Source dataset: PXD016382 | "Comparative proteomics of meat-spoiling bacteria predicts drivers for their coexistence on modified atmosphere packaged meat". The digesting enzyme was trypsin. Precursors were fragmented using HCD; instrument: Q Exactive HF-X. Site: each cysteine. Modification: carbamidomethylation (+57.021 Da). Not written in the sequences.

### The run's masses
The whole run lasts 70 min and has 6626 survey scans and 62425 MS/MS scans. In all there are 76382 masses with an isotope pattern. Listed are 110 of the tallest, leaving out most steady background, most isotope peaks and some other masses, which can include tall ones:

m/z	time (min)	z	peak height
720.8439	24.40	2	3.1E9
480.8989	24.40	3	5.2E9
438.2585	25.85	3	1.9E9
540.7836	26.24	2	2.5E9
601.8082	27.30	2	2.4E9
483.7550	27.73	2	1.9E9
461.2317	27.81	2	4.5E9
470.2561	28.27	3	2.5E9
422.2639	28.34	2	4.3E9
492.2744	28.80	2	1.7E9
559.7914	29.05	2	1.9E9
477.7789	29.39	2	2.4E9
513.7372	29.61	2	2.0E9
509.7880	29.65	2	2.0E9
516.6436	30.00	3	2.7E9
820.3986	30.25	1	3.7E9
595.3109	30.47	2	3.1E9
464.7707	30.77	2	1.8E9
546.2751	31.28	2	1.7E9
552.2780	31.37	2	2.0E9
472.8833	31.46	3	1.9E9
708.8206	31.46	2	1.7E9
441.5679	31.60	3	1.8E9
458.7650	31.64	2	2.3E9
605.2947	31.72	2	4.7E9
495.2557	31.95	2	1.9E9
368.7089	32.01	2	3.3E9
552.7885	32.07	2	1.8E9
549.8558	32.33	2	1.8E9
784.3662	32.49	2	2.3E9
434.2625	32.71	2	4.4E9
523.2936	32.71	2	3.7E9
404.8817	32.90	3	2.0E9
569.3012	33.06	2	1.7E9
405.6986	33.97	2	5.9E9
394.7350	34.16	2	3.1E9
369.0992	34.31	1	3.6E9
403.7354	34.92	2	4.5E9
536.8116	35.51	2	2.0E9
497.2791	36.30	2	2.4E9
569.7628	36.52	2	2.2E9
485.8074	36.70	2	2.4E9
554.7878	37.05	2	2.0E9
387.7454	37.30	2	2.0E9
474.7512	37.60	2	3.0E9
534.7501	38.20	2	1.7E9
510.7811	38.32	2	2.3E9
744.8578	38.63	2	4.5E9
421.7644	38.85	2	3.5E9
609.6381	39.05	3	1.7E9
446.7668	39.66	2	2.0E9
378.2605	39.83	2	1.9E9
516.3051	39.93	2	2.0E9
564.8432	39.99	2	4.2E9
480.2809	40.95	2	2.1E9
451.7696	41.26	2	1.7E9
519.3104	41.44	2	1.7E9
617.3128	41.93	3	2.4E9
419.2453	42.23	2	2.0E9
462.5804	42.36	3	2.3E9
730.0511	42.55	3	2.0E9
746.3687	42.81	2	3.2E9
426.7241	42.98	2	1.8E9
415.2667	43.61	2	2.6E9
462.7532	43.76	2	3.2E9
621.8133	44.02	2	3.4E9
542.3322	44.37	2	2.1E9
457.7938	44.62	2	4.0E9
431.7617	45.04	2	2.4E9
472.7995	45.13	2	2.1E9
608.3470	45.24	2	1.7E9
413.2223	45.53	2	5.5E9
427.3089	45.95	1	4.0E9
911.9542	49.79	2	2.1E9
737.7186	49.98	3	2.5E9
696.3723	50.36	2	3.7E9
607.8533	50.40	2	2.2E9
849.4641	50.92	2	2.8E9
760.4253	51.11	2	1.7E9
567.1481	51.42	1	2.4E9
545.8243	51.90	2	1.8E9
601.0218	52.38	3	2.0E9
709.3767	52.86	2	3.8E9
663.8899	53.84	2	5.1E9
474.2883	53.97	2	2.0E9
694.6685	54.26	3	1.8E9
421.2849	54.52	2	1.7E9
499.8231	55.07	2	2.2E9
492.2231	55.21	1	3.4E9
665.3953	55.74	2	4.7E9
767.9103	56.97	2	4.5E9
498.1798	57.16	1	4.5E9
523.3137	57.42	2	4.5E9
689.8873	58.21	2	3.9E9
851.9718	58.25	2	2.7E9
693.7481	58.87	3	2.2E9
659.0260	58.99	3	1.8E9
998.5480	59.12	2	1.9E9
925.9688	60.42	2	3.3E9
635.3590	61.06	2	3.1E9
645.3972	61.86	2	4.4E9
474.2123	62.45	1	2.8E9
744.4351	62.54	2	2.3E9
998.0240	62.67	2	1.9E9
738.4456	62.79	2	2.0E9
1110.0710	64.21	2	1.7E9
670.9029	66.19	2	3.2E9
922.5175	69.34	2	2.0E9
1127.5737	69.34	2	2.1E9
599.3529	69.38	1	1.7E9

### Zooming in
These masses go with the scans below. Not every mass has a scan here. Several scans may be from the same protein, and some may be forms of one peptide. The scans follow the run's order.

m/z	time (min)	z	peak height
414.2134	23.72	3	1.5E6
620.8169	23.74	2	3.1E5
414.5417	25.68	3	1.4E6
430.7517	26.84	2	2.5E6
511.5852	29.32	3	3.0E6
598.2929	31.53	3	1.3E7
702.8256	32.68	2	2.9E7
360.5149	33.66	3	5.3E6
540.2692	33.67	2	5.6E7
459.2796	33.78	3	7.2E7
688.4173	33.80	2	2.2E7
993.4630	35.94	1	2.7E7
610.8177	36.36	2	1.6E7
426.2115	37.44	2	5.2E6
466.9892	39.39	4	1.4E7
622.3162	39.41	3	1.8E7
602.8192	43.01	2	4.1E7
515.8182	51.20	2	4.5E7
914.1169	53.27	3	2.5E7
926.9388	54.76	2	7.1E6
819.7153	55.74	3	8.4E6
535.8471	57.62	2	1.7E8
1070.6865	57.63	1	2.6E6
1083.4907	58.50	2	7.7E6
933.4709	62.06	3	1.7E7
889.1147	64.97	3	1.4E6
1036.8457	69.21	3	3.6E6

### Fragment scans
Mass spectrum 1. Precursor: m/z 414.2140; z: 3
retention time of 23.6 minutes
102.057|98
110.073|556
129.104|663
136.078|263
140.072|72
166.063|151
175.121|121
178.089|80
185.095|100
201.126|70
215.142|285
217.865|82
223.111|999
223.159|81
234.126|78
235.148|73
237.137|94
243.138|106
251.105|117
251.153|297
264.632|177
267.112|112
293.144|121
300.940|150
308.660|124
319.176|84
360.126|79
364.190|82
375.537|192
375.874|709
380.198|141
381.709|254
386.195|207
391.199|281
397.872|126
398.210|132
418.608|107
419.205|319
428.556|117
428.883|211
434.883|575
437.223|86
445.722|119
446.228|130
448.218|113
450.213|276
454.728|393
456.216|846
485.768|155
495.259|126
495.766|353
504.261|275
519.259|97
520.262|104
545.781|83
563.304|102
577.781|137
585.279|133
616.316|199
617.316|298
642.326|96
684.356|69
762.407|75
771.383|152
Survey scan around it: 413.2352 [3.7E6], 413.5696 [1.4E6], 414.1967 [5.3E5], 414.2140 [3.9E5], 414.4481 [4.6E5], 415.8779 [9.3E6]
Annotated peaks: 398.21: y3, 762.41: y6, 381.71: y6++, 446.23: y7++, 495.77: y8++, 251.11: b2, 129.10: y1-H2O, 437.22: y7-H2O++, 223.11: a2, 102.06: imm E, 110.07: imm H, 136.08: imm Y
Match: SYVEHLNHNK
Certainty: high, 90%
Probably mixed in: LHELKPAEGSR (3+, m/z 412.90): 175.12: y1, 251.15: b2, 319.18: y3, 380.20: b3, 448.22: y4, 519.26: y5

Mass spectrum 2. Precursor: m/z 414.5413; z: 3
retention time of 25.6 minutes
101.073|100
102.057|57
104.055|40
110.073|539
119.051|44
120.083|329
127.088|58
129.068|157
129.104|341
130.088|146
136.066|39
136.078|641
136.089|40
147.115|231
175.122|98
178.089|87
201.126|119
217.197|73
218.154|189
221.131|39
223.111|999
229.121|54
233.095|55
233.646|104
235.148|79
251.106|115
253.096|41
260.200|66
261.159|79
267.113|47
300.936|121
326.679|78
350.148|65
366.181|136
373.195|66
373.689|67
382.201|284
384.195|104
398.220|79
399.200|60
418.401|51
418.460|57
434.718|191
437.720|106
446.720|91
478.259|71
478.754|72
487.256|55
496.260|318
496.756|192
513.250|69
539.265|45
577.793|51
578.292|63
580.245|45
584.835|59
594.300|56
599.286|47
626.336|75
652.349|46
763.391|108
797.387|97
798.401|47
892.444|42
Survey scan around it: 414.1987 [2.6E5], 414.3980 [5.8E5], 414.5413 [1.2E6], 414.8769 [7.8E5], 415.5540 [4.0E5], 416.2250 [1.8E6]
Compared with scan 1, the neutral mass is about 0.98 Da heavier. The peaks in common include that scan's b2 and y3. Moved by the same mass, divided by the ion's charge: that scan's y6 to 763.39, y6++ to 382.20, y7++ to 446.72, y8++ to 496.26.
Annotated peaks: 147.12: y1, 261.16: y2, 398.22: y3, 513.25: y4, 626.34: y5, 763.39: y6, 382.20: y6++, 892.44: y7, 446.72: y7++, 496.26: y8++, 577.79: y9++, 251.11: b2, 129.10: y1-H2O, 130.09: y1-NH3, 373.69: y6-NH3++, 437.72: y7-H2O++, 487.26: y8-H2O++, 233.10: b2-H2O, 223.11: a2, 201.13: int. VE-CO, 229.12: int. VE, 253.10: int. N[+0.9840]H, 267.11: int. EH, 366.18: int. VEH, 102.06: imm E, 110.07: imm H, 136.08: imm Y, 578.29: y9++ isotope
Match: SYVEHLN[+0.9840]HNK
Certainty: high, 95%

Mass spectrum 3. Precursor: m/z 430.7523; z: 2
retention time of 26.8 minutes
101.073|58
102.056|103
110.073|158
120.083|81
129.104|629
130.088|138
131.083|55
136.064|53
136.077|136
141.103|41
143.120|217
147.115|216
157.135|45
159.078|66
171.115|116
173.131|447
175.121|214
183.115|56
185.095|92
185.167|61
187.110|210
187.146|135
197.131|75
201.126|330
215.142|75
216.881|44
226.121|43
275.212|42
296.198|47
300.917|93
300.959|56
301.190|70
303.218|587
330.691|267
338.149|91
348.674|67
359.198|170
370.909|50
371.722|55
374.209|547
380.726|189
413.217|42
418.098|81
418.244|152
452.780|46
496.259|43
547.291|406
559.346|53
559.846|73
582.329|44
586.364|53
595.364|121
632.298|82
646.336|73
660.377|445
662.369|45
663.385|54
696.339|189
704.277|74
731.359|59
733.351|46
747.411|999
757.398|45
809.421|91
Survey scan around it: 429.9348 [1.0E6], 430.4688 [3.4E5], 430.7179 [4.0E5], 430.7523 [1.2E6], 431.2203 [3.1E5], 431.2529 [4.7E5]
Annotated peaks: 175.12: y1, 303.22: y2, 418.24: y3, 547.29: y4, 660.38: y5, 330.69: y5++, 747.41: y6, 374.21: y6++, 201.13: b2, 183.12: b2-H2O, 296.20: b3-H2O, 173.13: a2, 102.06: imm E
Match: ISIEDKR
Certainty: very high, 99%

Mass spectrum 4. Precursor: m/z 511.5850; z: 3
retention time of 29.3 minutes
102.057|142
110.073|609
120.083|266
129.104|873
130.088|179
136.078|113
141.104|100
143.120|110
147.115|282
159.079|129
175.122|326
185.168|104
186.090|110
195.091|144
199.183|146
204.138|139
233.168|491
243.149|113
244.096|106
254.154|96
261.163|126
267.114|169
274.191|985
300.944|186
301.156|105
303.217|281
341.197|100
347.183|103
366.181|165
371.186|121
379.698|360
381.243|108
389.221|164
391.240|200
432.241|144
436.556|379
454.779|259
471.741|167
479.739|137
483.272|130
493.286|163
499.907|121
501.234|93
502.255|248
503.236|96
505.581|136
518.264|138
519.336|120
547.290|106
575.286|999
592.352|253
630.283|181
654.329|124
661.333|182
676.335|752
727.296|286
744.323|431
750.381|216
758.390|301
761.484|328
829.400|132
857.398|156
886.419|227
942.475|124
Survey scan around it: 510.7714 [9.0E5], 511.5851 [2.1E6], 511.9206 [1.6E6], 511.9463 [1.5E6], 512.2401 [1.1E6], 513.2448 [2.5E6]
Annotated peaks: 175.12: y1, 274.19: y2, 389.22: y3, 518.26: y4, 575.29: y5, 676.34: y6, 501.23: b4, 630.28: b5, 744.32: b6, 857.40: b7, 479.74: b8++, 727.30: b6-NH3, 505.58: parent-H2O+++, 102.06: imm E
Match: KENEENLTGEDVR
Certainty: very high, 99%

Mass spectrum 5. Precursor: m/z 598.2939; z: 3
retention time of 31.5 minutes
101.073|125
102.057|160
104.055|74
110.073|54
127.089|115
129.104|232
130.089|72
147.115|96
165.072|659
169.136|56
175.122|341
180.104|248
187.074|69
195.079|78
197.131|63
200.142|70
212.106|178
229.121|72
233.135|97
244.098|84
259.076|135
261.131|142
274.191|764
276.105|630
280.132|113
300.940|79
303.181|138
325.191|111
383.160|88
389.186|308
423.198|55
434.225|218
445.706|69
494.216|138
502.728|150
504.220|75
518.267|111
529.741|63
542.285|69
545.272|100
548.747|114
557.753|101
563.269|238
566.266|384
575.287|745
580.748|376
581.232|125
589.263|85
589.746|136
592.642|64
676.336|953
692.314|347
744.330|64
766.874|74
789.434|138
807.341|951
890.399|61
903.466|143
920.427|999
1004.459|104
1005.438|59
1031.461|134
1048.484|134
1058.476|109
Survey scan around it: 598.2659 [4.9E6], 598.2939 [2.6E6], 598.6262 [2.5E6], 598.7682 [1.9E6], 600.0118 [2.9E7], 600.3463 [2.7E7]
Relative to scan 4, the neutral mass is about 260.13 Da heavier. The peaks in common include scan 4's y1, y2, y5 and y6. Moved by the same mass: that scan's b5 to 890.40 (b7 here).
Annotated peaks: 175.12: y1, 274.19: y2, 575.29: y5, 676.34: y6, 903.47: y8, 766.87: y13++, 261.13: b2, 518.27: b4, 890.40: b7, 445.71: b7++, 502.73: b8++, 197.13: b2-CH4SO, 744.33: b6-NH3, 494.22: b8-NH3++, 233.14: a2, 102.06: imm E, 104.06: imm M
Match: LM[+15.9949]KENEENLTGEDVR
Certainty: very high, 99%

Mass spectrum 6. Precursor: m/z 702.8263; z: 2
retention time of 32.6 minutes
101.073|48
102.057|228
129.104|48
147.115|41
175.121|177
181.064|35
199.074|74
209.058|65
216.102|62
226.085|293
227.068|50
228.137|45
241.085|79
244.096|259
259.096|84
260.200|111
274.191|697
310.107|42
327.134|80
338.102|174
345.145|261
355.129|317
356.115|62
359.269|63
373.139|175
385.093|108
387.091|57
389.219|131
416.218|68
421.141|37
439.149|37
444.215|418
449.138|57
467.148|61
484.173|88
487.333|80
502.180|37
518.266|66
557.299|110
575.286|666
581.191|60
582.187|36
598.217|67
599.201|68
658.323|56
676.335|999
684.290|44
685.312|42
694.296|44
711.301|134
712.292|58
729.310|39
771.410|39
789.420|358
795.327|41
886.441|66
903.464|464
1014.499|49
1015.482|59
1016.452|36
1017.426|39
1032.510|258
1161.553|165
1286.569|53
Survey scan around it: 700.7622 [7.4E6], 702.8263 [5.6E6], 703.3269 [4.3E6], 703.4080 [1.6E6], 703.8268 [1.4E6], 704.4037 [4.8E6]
Against scan 4, this peptide measures about 128.10 Da lighter. Recurring here: scan 4's y1, y2, y3, y4, y5 and y6. Shifted by that mass: scan 4's b4 to 373.14 (b3 here), b5 to 502.18 (b4 here), b7 to 729.31 (b6 here).
Annotated peaks: 175.12: y1, 274.19: y2, 389.22: y3, 518.27: y4, 575.29: y5, 676.34: y6, 789.42: y7, 903.46: y8, 1032.51: y9, 1161.55: y10, 244.10: b2, 373.14: b3, 502.18: b4, 729.31: b6, 658.32: y6-H2O, 771.41: y7-H2O, 886.44: y8-NH3, 1014.50: y9-H2O, 1015.48: y9-NH3, 226.09: b2-H2O, 227.07: b2-NH3, 355.13: b3-H2O, 356.12: b3-NH3, 484.17: b4-H2O, 598.22: b5-H2O, 599.20: b5-NH3, 711.30: b6-H2O, 712.29: b6-NH3, 102.06: a1, 216.10: a2, 345.15: a3, 228.14: int. NL, 241.09: int. EE-H2O, 259.10: int. EE
Match: ENEENLTGEDVR
Certainty: very high, 99%

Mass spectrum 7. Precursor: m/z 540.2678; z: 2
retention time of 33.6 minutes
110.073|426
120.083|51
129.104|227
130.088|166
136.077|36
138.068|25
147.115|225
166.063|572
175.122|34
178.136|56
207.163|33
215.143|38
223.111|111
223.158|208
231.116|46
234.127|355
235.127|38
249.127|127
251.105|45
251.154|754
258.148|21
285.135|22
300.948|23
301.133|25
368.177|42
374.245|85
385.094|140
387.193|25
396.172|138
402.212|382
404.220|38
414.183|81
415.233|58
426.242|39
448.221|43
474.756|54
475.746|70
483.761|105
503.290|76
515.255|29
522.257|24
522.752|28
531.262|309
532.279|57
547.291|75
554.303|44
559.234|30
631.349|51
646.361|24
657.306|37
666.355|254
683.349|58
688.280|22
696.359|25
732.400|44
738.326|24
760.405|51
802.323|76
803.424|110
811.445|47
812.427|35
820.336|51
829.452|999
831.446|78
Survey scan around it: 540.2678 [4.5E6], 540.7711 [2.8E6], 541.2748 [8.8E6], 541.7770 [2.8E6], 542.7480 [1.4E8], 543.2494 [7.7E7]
Annotated peaks: 147.12: y1, 374.25: y4, 503.29: y5, 666.36: y6, 402.21: y7++, 475.75: y8++, 414.18: b3, 820.34: b7, 129.10: y1-H2O, 130.09: y1-NH3, 396.17: b3-H2O, 559.23: b4-H2O, 688.28: b5-H2O, 802.32: b7-H2O, 249.13: a2, 531.26: parent-H2O++, 110.07: imm H, 120.08: imm F, 136.08: imm Y
Match: EFHYEGGIK
Certainty: very high, 99%

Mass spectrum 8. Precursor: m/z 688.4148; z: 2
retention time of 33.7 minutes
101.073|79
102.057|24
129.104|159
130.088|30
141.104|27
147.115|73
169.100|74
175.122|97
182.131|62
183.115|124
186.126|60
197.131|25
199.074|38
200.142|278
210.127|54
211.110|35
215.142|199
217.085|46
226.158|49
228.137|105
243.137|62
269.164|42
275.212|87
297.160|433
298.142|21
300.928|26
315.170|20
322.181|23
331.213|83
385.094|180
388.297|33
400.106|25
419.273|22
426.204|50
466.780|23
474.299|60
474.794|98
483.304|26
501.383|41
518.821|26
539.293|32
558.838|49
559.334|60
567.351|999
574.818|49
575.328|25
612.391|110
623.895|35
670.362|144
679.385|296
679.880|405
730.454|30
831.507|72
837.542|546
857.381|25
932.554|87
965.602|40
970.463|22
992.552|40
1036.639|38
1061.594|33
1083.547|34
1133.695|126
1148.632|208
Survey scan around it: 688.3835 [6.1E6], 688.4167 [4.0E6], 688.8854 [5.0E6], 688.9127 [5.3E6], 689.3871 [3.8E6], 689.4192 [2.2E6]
Annotated peaks: 175.12: y1, 612.39: y5, 837.54: y7, 419.27: y7++, 965.60: y8, 483.30: y8++, 1036.64: y9, 518.82: y9++, 1133.70: y10, 567.35: y10++, 623.90: y11++, 243.14: b2, 539.29: b5, 474.79: y8-NH3++, 558.84: y10-NH3++, 322.18: b3-H2O, 102.06: a1, 215.14: a2, 141.10: int. PA-CO, 169.10: int. PA, 197.13: int. PV, 226.16: int. PK, 297.16: int. PAQ, 101.07: imm Q
Match: EIPAQPKPVIQR
Certainty: very high, 99%
Probably mixed in: QVSETTNDLLKK (2+, m/z 688.39): 147.12: y1, 228.14: b2, 275.21: y2, 315.17: b3, 388.30: y3, 501.38: y4, 730.45: y6, 831.51: y7, 932.55: y8, 1061.59: y9, 1148.63: y10

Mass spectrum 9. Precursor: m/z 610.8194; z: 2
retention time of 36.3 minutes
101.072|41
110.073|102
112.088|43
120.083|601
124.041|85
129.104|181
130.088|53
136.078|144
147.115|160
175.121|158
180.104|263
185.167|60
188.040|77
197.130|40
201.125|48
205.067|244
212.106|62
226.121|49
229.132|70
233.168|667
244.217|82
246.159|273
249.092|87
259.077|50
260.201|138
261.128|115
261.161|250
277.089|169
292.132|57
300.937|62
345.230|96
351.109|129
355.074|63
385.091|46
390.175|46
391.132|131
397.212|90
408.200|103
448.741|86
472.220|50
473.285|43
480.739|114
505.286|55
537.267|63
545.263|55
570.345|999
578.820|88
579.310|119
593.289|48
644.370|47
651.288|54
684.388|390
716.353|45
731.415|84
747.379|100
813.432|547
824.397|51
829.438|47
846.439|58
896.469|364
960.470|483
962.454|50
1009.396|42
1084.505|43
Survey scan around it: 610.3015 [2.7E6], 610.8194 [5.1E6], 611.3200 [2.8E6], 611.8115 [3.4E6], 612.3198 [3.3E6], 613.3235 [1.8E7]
Annotated peaks: 175.12: y1, 246.16: y2, 345.23: y3, 473.29: y4, 570.35: y5, 684.39: y6, 813.43: y7, 960.47: y8, 480.74: y8++, 261.16: b2, 408.20: b3, 651.29: b5, 229.13: y2-NH3, 896.47: y8-CH4SO, 448.74: y8-CH4SO++, 472.22: y8-NH3++, 233.17: a2, 578.82: parent-CH4SO++, 212.11: int. NP, 226.12: int. PQ, 249.09: int. M[+15.9949]E-CO, 259.08: int. M[+15.9949]E-H2O, 261.13: int. LM[+15.9949], 277.09: int. M[+15.9949]E, 390.18: int. LM[+15.9949]E, 391.13: int. M[+15.9949]EN, 101.07: imm Q, 112.09: imm R-NH3, 120.08: imm F
Match: FLM[+15.9949]ENPQVAR
Certainty: very high, 99%

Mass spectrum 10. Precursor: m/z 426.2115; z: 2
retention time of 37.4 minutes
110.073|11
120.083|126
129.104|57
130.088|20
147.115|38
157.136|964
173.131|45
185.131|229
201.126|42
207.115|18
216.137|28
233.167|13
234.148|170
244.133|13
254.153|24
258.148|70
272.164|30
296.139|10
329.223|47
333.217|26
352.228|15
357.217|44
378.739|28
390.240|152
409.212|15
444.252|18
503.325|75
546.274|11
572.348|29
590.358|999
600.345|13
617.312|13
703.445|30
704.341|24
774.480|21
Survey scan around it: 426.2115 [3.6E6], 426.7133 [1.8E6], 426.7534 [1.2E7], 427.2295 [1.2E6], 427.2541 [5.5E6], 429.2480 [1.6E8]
Annotated peaks: 147.12: y1, 409.21: y3, 546.27: y4, 617.31: y5, 704.34: y6, 129.10: y1-H2O, 130.09: y1-NH3, 244.13: y2-H2O, 207.12: a2, 110.07: imm H, 120.08: imm F
Match: FSAHFDK
Certainty: high, 90%

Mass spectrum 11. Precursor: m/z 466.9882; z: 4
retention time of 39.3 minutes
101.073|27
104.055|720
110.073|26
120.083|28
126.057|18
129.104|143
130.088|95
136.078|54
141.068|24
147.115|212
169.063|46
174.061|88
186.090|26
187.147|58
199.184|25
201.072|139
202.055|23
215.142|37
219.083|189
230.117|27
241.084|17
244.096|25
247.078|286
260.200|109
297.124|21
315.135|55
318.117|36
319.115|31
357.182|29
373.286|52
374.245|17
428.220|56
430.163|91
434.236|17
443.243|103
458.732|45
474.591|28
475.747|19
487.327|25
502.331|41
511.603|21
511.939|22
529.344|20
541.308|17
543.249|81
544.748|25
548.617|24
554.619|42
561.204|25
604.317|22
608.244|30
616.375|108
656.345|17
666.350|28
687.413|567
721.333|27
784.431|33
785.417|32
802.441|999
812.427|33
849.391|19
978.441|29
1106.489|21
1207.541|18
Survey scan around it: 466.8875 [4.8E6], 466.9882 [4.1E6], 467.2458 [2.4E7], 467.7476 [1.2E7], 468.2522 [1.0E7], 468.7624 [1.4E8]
Compared with scan 7, the neutral mass is about 785.40 Da heavier. The peaks in common include scan 7's y1, y4, y6 and y8++.
Annotated peaks: 147.12: y1, 260.20: y2, 374.25: y4, 666.35: y6, 475.75: y8++, 604.32: y10++, 474.59: y12+++, 315.14: b3, 129.10: y1-H2O, 130.09: y1-NH3, 169.06: b2-H2O, 297.12: b3-H2O, 101.07: imm Q, 110.07: imm H, 120.08: imm F, 136.08: imm Y
Match: EGQETLKEFHYEGGIK
Certainty: high, 90%
Probably mixed in: MDANEIIK (2+, m/z 467.25): 247.08: b2, 318.12: b3, 373.29: y3, 502.33: y4, 561.20: b5, 616.38: y5, 687.41: y6, 802.44: y7

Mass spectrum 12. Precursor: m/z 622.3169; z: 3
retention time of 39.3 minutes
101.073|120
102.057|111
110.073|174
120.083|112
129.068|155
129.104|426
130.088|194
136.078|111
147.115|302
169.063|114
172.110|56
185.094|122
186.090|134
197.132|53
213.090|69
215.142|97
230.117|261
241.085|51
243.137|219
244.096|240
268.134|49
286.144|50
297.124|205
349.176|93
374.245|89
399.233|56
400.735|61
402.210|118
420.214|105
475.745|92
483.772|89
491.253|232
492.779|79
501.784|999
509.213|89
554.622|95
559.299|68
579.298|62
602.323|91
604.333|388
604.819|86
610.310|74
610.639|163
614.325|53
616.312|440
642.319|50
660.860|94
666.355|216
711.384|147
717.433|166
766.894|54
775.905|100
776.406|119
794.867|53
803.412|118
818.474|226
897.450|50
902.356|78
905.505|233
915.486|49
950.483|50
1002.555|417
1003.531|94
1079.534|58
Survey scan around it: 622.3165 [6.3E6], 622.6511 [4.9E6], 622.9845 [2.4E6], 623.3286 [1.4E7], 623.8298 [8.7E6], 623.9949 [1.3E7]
The same neutral mass as scan 11, in a different charge state and at about the same time. Shared peaks include scan 11's y1, y4, y6 and y8++.
Annotated peaks: 147.12: y1, 374.25: y4, 666.36: y6, 803.41: y7, 402.21: y7++, 950.48: y8, 475.75: y8++, 1079.53: y9, 660.86: y11++, 711.38: y12++, 775.91: y13++, 579.30: y15+++, 129.10: y1-H2O, 130.09: y1-NH3, 766.89: y13-H2O++, 169.06: b2-H2O, 297.12: b3-H2O, 897.45: b8-H2O, 794.87: b14-NH3++, 102.06: a1, 616.31: parent-H2O+++, 244.10: int. EGG, 101.07: imm Q, 110.07: imm H, 120.08: imm F, 136.08: imm Y, 776.41: y13++ isotope
Match: EGQETLKEFHYEGGIK
Certainty: very high, 99%

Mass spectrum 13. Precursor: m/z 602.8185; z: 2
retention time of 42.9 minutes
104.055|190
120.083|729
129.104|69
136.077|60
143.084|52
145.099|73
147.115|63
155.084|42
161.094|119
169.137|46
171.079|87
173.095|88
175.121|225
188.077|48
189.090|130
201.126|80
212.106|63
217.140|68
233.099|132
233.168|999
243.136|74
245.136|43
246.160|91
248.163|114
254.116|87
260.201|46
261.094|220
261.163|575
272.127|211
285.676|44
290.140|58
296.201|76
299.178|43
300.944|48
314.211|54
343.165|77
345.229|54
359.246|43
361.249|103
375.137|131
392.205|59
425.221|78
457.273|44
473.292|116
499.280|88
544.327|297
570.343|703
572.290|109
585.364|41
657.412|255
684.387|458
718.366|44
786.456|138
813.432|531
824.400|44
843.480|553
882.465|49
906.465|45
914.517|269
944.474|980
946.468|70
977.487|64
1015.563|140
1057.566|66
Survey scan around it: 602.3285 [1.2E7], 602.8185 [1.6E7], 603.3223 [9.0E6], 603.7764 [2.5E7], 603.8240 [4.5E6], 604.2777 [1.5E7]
Relative to scan 9, the neutral mass is about 16.00 Da lighter. The peaks in common include that scan's b2, y1, y2, y3, y4, y5, y6 and y7. Moved by the same mass: that scan's b3 to 392.21, y8 to 944.47.
Annotated peaks: 175.12: y1, 246.16: y2, 345.23: y3, 473.29: y4, 570.34: y5, 285.68: y5++, 684.39: y6, 813.43: y7, 944.47: y8, 1057.57: y9, 261.16: b2, 392.21: b3, 233.17: a2, 212.11: int. NP, 217.14: int. LM-CO, 233.10: int. ME-CO, 245.14: int. LM, 261.09: int. ME, 299.18: int. QVA, 375.14: int. MEN, 104.06: imm M, 120.08: imm F
Match: FLMENPQVAR
Certainty: very high, 99%
Probably mixed in: TSTAGEIANAIR (2+, m/z 602.33): 189.09: b2, 290.14: b3, 359.25: y3, 544.33: y5, 657.41: y6, 786.46: y7, 843.48: y8, 914.52: y9, 1015.56: y10

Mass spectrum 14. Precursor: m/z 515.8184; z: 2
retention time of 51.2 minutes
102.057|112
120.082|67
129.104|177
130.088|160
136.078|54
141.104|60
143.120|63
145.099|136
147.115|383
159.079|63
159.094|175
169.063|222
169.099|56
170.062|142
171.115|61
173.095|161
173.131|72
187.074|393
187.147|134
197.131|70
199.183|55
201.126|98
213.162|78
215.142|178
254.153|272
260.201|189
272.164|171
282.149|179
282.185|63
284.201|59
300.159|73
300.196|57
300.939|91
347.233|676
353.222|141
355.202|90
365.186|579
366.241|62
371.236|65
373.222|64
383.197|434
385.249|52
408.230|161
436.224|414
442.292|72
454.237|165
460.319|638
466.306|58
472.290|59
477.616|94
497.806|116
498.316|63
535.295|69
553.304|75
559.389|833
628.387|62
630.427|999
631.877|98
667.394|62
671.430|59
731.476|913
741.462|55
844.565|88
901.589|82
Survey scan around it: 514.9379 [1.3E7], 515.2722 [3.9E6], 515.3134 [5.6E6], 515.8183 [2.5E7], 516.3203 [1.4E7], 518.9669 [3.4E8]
Annotated peaks: 147.12: y1, 260.20: y2, 347.23: y3, 460.32: y4, 559.39: y5, 630.43: y6, 731.48: y7, 366.24: y7++, 844.57: y8, 901.59: y9, 187.07: b2, 300.16: b3, 129.10: y1-H2O, 130.09: y1-NH3, 442.29: y9-H2O++, 169.06: b2-H2O, 282.15: b3-H2O, 383.20: b4-H2O, 454.24: b5-H2O, 553.30: b6-H2O, 102.06: a1, 159.08: a2, 272.16: a3, 143.12: int. GL-CO, 145.10: int. TA-CO, 171.12: int. GL, 173.10: int. TA, 173.13: int. IS-CO, 187.15: int. LT-CO, 197.13: int. LT-H2O, 201.13: int. IS, 213.16: int. VI, 215.14: int. LT, 282.19: int. VIS-H2O, 284.20: int. AVI, 300.20: int. VIS, 371.24: int. AVIS, 385.25: int. LTAV
Match: EGLTAVISIK
Certainty: very high, 99%

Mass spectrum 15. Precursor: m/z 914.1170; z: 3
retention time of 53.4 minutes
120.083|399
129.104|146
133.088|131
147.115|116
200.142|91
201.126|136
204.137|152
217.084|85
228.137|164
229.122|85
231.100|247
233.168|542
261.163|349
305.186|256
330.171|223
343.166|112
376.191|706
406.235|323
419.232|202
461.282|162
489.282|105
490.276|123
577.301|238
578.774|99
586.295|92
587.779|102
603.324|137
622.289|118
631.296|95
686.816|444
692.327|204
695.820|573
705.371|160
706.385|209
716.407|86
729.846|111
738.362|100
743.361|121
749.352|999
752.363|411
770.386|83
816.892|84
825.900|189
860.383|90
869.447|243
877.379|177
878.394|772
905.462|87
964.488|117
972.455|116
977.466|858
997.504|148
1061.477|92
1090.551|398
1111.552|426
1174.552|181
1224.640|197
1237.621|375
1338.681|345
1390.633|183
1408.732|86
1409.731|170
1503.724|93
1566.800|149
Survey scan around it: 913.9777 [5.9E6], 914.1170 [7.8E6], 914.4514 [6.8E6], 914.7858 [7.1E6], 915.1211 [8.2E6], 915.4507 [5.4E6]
Annotated peaks: 147.12: y1, 305.19: y3, 419.23: y5, 577.30: y7, 692.33: y8, 749.35: y9, 878.39: y10, 977.47: y11, 1090.55: y12, 1237.62: y13, 877.38: b8, 1061.48: b10, 1174.55: b11, 587.78: b11++, 631.30: b12++, 1390.63: b13, 695.82: b13++, 1503.72: b14, 752.36: b14++, 825.90: b15++, 129.10: y1-H2O, 200.14: y2-H2O, 201.13: y2-NH3, 860.38: y10-H2O, 578.77: b11-H2O++, 622.29: b12-H2O++, 686.82: b13-H2O++, 743.36: b14-H2O++, 816.89: b15-H2O++, 217.08: int. SE, 229.12: int. VE, 330.17: int. ISE, 120.08: imm F
Match: LADCSSKDPSISEIFIVEGDSAGGSAK
Certainty: very high, 99%
Probably mixed in: FIDINLNQYSNVTTGK (2+, m/z 913.98): 204.14: y2, 261.16: b2, 376.19: b3, 406.24: y4, 603.32: b5, 706.39: y7, 716.41: b6, 869.45: y8, 997.50: y9, 1111.55: y10, 1224.64: y11, 1338.68: y12, 1566.80: y14

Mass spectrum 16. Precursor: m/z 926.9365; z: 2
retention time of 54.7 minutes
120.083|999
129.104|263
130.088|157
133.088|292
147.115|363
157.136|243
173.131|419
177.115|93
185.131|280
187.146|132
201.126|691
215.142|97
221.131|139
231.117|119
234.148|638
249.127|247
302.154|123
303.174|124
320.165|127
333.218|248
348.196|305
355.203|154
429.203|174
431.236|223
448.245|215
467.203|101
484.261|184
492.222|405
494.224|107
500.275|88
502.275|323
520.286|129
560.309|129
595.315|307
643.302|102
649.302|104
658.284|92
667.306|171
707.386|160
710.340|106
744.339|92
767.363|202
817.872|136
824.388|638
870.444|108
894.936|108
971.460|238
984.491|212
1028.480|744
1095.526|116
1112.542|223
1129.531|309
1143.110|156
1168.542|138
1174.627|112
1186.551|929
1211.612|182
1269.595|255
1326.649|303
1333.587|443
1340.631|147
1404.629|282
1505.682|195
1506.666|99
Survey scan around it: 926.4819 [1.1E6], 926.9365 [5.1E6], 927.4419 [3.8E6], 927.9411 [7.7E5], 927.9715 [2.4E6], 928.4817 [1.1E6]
Annotated peaks: 147.12: y1, 234.15: y2, 333.22: y3, 448.25: y4, 595.32: y5, 710.34: y6, 767.36: y7, 824.39: y8, 971.46: y9, 1028.48: y10, 1129.53: y11, 1186.55: y12, 1333.59: y13, 1404.63: y14, 1505.68: y15, 201.13: b2, 348.20: b3, 520.29: b5, 129.10: y1-H2O, 130.09: y1-NH3, 1168.54: y12-H2O, 1269.60: y13-CH4SO, 1340.63: y14-CH4SO, 744.34: y15-H2O++, 817.87: y16-H2O++, 431.24: b4-H2O, 502.28: b5-H2O, 173.13: a2, 894.94: parent-CH4SO++, 221.13: int. FT-CO, 231.12: int. FT-H2O, 249.13: int. FT, 302.15: int. FTA-H2O, 320.17: int. FTA, 467.20: int. FTAM[+15.9949], 120.08: imm F
Match: SLFTAM[+15.9949]GTGFGGDFDVSK
Certainty: very high, 99%
Probably mixed in: ALEDVDVQNYFGNIEK (2+, m/z 927.47): 185.13: b2, 429.20: b4, 560.31: y5, 643.30: b6, 707.39: y6, 870.44: y7, 984.49: y8, 1326.65: y11

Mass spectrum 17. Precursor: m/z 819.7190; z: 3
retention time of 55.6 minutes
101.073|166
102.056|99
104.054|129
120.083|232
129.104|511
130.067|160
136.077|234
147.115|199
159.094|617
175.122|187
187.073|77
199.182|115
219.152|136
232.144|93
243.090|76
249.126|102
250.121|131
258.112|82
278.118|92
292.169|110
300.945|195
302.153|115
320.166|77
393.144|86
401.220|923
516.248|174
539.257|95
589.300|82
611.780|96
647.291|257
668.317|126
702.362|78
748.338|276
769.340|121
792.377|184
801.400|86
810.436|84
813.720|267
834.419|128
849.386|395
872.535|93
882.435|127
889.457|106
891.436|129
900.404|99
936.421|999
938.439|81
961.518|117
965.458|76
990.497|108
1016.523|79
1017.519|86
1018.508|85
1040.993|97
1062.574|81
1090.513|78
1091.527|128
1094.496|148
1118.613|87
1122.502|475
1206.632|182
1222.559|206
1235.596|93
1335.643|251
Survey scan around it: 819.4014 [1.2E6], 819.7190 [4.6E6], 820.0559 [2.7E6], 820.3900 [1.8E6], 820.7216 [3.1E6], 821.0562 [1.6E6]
Annotated peaks: 175.12: y1, 401.22: y3, 516.25: y4, 647.29: y5, 748.34: y6, 849.39: y7, 936.42: y8, 1122.50: y9, 1235.60: y10, 292.17: b2, 965.46: b9, 1094.50: b10, 1222.56: b11, 611.78: b11++, 1335.64: b12, 813.72: parent-H2O+++, 187.07: int. GE, 258.11: int. EQ, 101.07: imm Q, 102.06: imm E, 104.05: imm M, 136.08: imm Y, 159.09: imm W
Match: YKGLGEMDAEQLWSTTMDPER
Certainty: very high, 99%

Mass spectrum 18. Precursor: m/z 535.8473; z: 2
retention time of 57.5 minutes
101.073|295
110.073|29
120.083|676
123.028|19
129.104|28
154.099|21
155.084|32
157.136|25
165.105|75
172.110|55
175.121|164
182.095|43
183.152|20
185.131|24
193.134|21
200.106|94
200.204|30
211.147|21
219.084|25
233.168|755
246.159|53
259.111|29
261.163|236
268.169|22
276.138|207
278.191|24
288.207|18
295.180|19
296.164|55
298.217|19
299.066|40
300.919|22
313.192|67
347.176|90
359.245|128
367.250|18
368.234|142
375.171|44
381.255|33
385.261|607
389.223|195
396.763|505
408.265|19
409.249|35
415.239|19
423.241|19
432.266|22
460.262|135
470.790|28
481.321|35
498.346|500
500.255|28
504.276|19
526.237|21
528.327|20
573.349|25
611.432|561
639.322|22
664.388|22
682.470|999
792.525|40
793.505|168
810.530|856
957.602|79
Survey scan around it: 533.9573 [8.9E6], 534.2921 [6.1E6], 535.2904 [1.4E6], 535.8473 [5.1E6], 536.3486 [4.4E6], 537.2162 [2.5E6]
Annotated peaks: 175.12: y1, 288.21: y2, 385.26: y3, 498.35: y4, 611.43: y5, 682.47: y6, 810.53: y7, 957.60: y8, 261.16: b2, 389.22: b3, 460.26: b4, 573.35: b5, 367.25: y3-H2O, 368.23: y3-NH3, 481.32: y4-NH3, 793.51: y7-NH3, 470.79: y8-NH3++, 233.17: a2, 432.27: a4, 157.14: int. AI-CO, 172.11: int. QA-CO, 183.15: int. LP-CO, 185.13: int. AI, 200.11: int. QA, 211.15: int. LP, 276.14: int. FQ, 298.22: int. AIL, 313.19: int. QAI, 347.18: int. FQA, 101.07: imm Q, 120.08: imm F
Match: LFQAILPIR
Certainty: very high, 99%

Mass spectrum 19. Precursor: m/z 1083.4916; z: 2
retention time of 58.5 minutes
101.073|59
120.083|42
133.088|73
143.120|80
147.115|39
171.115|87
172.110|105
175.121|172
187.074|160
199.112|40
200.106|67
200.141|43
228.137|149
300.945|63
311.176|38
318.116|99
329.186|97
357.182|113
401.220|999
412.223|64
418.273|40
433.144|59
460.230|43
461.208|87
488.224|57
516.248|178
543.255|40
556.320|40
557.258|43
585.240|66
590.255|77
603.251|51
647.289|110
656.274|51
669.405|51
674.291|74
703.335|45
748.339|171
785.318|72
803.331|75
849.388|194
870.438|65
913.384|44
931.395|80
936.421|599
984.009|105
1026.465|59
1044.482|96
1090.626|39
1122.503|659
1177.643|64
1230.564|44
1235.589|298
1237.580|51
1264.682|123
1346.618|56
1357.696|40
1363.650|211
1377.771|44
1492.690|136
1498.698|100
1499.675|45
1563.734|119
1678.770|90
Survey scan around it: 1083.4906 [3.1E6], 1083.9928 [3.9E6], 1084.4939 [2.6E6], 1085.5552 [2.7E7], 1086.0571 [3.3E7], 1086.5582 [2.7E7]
Compared with scan 17, the neutral mass is about 291.17 Da lighter. The peaks in common include scan 17's y3, y4, y5, y6, y7, y8, y9 and y10. Moved by the same mass: scan 17's b9 to 674.29 (b7 here), b10 to 803.33 (b8 here), b11 to 931.40 (b9 here), b12 to 1044.48 (b10 here).
Annotated peaks: 175.12: y1, 401.22: y3, 516.25: y4, 647.29: y5, 748.34: y6, 849.39: y7, 936.42: y8, 1122.50: y9, 1235.59: y10, 1363.65: y11, 1492.69: y12, 1563.73: y13, 1678.77: y14, 171.12: b2, 228.14: b3, 357.18: b4, 488.22: b5, 603.25: b6, 674.29: b7, 803.33: b8, 931.40: b9, 1044.48: b10, 1230.56: b11, 1346.62: y11-NH3, 585.24: b6-H2O, 656.27: b7-H2O, 785.32: b8-H2O, 913.38: b9-H2O, 1026.47: b10-H2O, 143.12: a2, 200.14: a3, 460.23: a5, 187.07: int. GE, 318.12: int. GEM, 433.14: int. GEMD, 101.07: imm Q
Match: GLGEMDAEQLWSTTMDPER
Certainty: very high, 99%
Probably mixed in: NITLNIPLMSASM[+15.9949]DTVTDSK (2+, m/z 1084.05): 147.12: y1, 329.19: b3, 556.32: b5, 669.41: b6, 1498.70: y14

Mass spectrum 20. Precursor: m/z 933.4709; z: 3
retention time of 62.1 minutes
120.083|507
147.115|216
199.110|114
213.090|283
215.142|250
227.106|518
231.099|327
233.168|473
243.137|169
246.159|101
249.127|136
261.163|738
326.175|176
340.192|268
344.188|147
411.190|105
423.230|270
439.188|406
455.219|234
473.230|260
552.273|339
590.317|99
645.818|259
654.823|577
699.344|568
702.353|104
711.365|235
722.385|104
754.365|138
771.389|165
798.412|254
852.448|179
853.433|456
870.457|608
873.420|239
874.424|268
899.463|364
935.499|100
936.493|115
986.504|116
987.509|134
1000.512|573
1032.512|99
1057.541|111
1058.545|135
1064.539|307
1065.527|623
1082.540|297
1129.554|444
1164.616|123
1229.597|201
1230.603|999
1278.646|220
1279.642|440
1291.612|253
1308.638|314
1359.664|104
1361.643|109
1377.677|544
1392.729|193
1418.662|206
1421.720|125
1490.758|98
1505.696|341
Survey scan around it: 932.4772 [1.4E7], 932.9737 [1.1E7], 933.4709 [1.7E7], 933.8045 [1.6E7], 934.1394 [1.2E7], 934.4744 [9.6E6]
Annotated peaks: 147.12: y1, 423.23: y3, 552.27: y4, 699.34: y5, 798.41: y6, 899.46: y7, 1000.51: y8, 1129.55: y9, 1230.60: y10, 1377.68: y11, 1490.76: y12, 771.39: b7, 870.46: b8, 1082.54: b10, 1308.64: b12, 654.82: b12++, 1421.72: b13, 711.37: b13++, 1359.66: y11-H2O, 754.37: b7-NH3, 852.45: b8-H2O, 853.43: b8-NH3, 1064.54: b10-H2O, 1291.61: b12-NH3, 645.82: b12-H2O++, 702.35: b13-H2O++, 199.11: int. PE-CO, 213.09: int. PD, 215.14: int. EI-CO, 227.11: int. PE, 231.10: int. TE, 243.14: int. EI, 249.13: int. FT, 340.19: int. PEI, 439.19: int. PDPE, 455.22: int. DPEI, 120.08: imm F
Match: QGTTVHFVPDPEIFTETTVFEFEK
Certainty: very high, 99%
Probably mixed in: FLVSGMGDALSTYFEAR (2+, m/z 932.46): 246.16: y2, 261.16: b2, 873.42: y7, 986.50: y8, 1057.54: y9, 1229.60: y11

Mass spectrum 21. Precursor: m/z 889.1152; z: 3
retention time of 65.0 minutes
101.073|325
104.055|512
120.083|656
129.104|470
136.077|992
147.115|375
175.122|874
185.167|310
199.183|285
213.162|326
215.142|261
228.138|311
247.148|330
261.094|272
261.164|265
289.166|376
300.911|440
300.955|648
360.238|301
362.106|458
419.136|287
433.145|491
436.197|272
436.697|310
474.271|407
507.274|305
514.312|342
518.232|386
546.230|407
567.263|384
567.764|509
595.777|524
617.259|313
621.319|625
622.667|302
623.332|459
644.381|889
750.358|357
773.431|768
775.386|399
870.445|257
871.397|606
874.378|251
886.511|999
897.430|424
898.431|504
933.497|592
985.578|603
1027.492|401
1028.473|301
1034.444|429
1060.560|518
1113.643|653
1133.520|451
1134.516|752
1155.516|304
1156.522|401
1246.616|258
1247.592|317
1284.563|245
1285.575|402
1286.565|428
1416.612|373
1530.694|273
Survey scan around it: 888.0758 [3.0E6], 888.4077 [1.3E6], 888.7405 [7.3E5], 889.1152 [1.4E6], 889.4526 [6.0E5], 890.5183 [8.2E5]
Annotated peaks: 175.12: y1, 474.27: y4, 644.38: y6, 773.43: y7, 886.51: y8, 985.58: y9, 1113.64: y10, 362.11: b3, 433.15: b4, 546.23: b5, 617.26: b6, 874.38: b8, 518.23: a5, 101.07: imm Q, 104.06: imm M, 136.08: imm Y
Match: DMDALAQEYDASQIQVLEGLEAVR with an M+1 precursor
Certainty: very high, 98%

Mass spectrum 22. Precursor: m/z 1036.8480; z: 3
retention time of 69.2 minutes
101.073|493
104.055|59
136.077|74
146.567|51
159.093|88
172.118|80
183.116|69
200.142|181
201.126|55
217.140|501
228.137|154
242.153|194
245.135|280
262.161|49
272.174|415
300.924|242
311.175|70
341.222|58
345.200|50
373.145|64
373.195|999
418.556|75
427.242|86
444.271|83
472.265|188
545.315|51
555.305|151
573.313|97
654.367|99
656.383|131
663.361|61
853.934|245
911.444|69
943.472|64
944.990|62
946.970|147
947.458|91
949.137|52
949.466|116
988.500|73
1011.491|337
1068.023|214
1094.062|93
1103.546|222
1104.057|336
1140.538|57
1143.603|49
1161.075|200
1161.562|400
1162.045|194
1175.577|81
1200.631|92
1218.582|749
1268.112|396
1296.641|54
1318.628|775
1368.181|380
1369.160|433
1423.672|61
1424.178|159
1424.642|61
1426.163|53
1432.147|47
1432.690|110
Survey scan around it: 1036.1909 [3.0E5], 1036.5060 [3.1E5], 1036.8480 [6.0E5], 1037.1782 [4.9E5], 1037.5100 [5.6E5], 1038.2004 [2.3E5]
Annotated peaks: 272.17: y2, 656.38: y5, 853.93: y14++, 911.44: y15++, 946.97: y16++, 1011.49: y17++, 1068.02: y18++, 1103.55: y19++, 1161.08: y20++, 1218.58: y21++, 1268.11: y22++, 1318.63: y23++, 1368.18: y24++, 245.14: b2, 373.20: b3, 472.27: b4, 573.31: b5, 1423.67: y25-NH3++, 555.31: b5-H2O, 654.37: b6-H2O, 217.14: a2, 345.20: a3, 444.27: a4, 545.32: a5, 183.12: int. VT-H2O, 200.14: int. QV-CO, 201.13: int. VT, 228.14: int. QV, 242.15: int. LQ, 341.22: int. LQV, 101.07: imm Q, 104.06: imm M, 1104.06: y19++ isotope, 1424.18: y25-NH3++ isotope
Match: MLQVTVDDAIEADQVFEMLMGDRVEPR with an M+1 precursor
Certainty: very high, 99%

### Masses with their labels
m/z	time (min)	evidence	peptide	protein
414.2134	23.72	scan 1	SYVEHLNHNK	gyrB
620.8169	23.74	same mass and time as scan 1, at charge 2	SYVEHLNHNK	gyrB
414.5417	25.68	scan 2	SYVEHLN[+0.9840]HNK	gyrB
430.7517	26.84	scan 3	ISIEDKR	gyrB
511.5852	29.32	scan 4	KENEENLTGEDVR	gyrB
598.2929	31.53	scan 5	LM[+15.9949]KENEENLTGEDVR	gyrB
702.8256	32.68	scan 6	ENEENLTGEDVR	gyrB
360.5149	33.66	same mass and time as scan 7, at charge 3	EFHYEGGIK	gyrB
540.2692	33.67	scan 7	EFHYEGGIK	gyrB
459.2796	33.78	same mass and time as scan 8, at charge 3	EIPAQPKPVIQR	gyrB
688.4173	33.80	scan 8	EIPAQPKPVIQR	gyrB
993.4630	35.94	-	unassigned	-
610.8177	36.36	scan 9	FLM[+15.9949]ENPQVAR	gyrB
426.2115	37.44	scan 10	FSAHFDK	gyrB
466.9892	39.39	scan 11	EGQETLKEFHYEGGIK	gyrB
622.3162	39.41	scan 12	EGQETLKEFHYEGGIK	gyrB
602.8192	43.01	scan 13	FLMENPQVAR	gyrB
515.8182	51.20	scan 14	EGLTAVISIK	gyrB
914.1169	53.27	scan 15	LADCSSKDPSISEIFIVEGDSAGGSAK	gyrB
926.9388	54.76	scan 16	SLFTAM[+15.9949]GTGFGGDFDVSK	gyrB
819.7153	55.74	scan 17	YKGLGEMDAEQLWSTTMDPER	gyrB
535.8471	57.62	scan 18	LFQAILPIR	gyrB
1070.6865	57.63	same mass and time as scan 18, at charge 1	LFQAILPIR	gyrB
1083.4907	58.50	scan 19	GLGEMDAEQLWSTTMDPER	gyrB
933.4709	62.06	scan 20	QGTTVHFVPDPEIFTETTVFEFEK	gyrB
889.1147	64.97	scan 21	DMDALAQEYDASQIQVLEGLEAVR with an M+1 precursor	gyrB
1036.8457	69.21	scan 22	MLQVTVDDAIEADQVFEMLMGDRVEPR with an M+1 precursor	gyrB

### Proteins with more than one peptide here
- Scans 1, 2, 3, 4, 5, 6, 7, 8, 9, 10, 11, 12, 13, 14, 15, 16, 17, 18, 19, 20, 21 and 22: 19 peptides of DNA gyrase subunit B (gyrB, A0AAW9K592). These scans cover residues 7-30, 172-195, 212-244, 313-337, 364-380, 418-444, 450-458, 480-497, 568-600 and 603-629 of its 645 residues.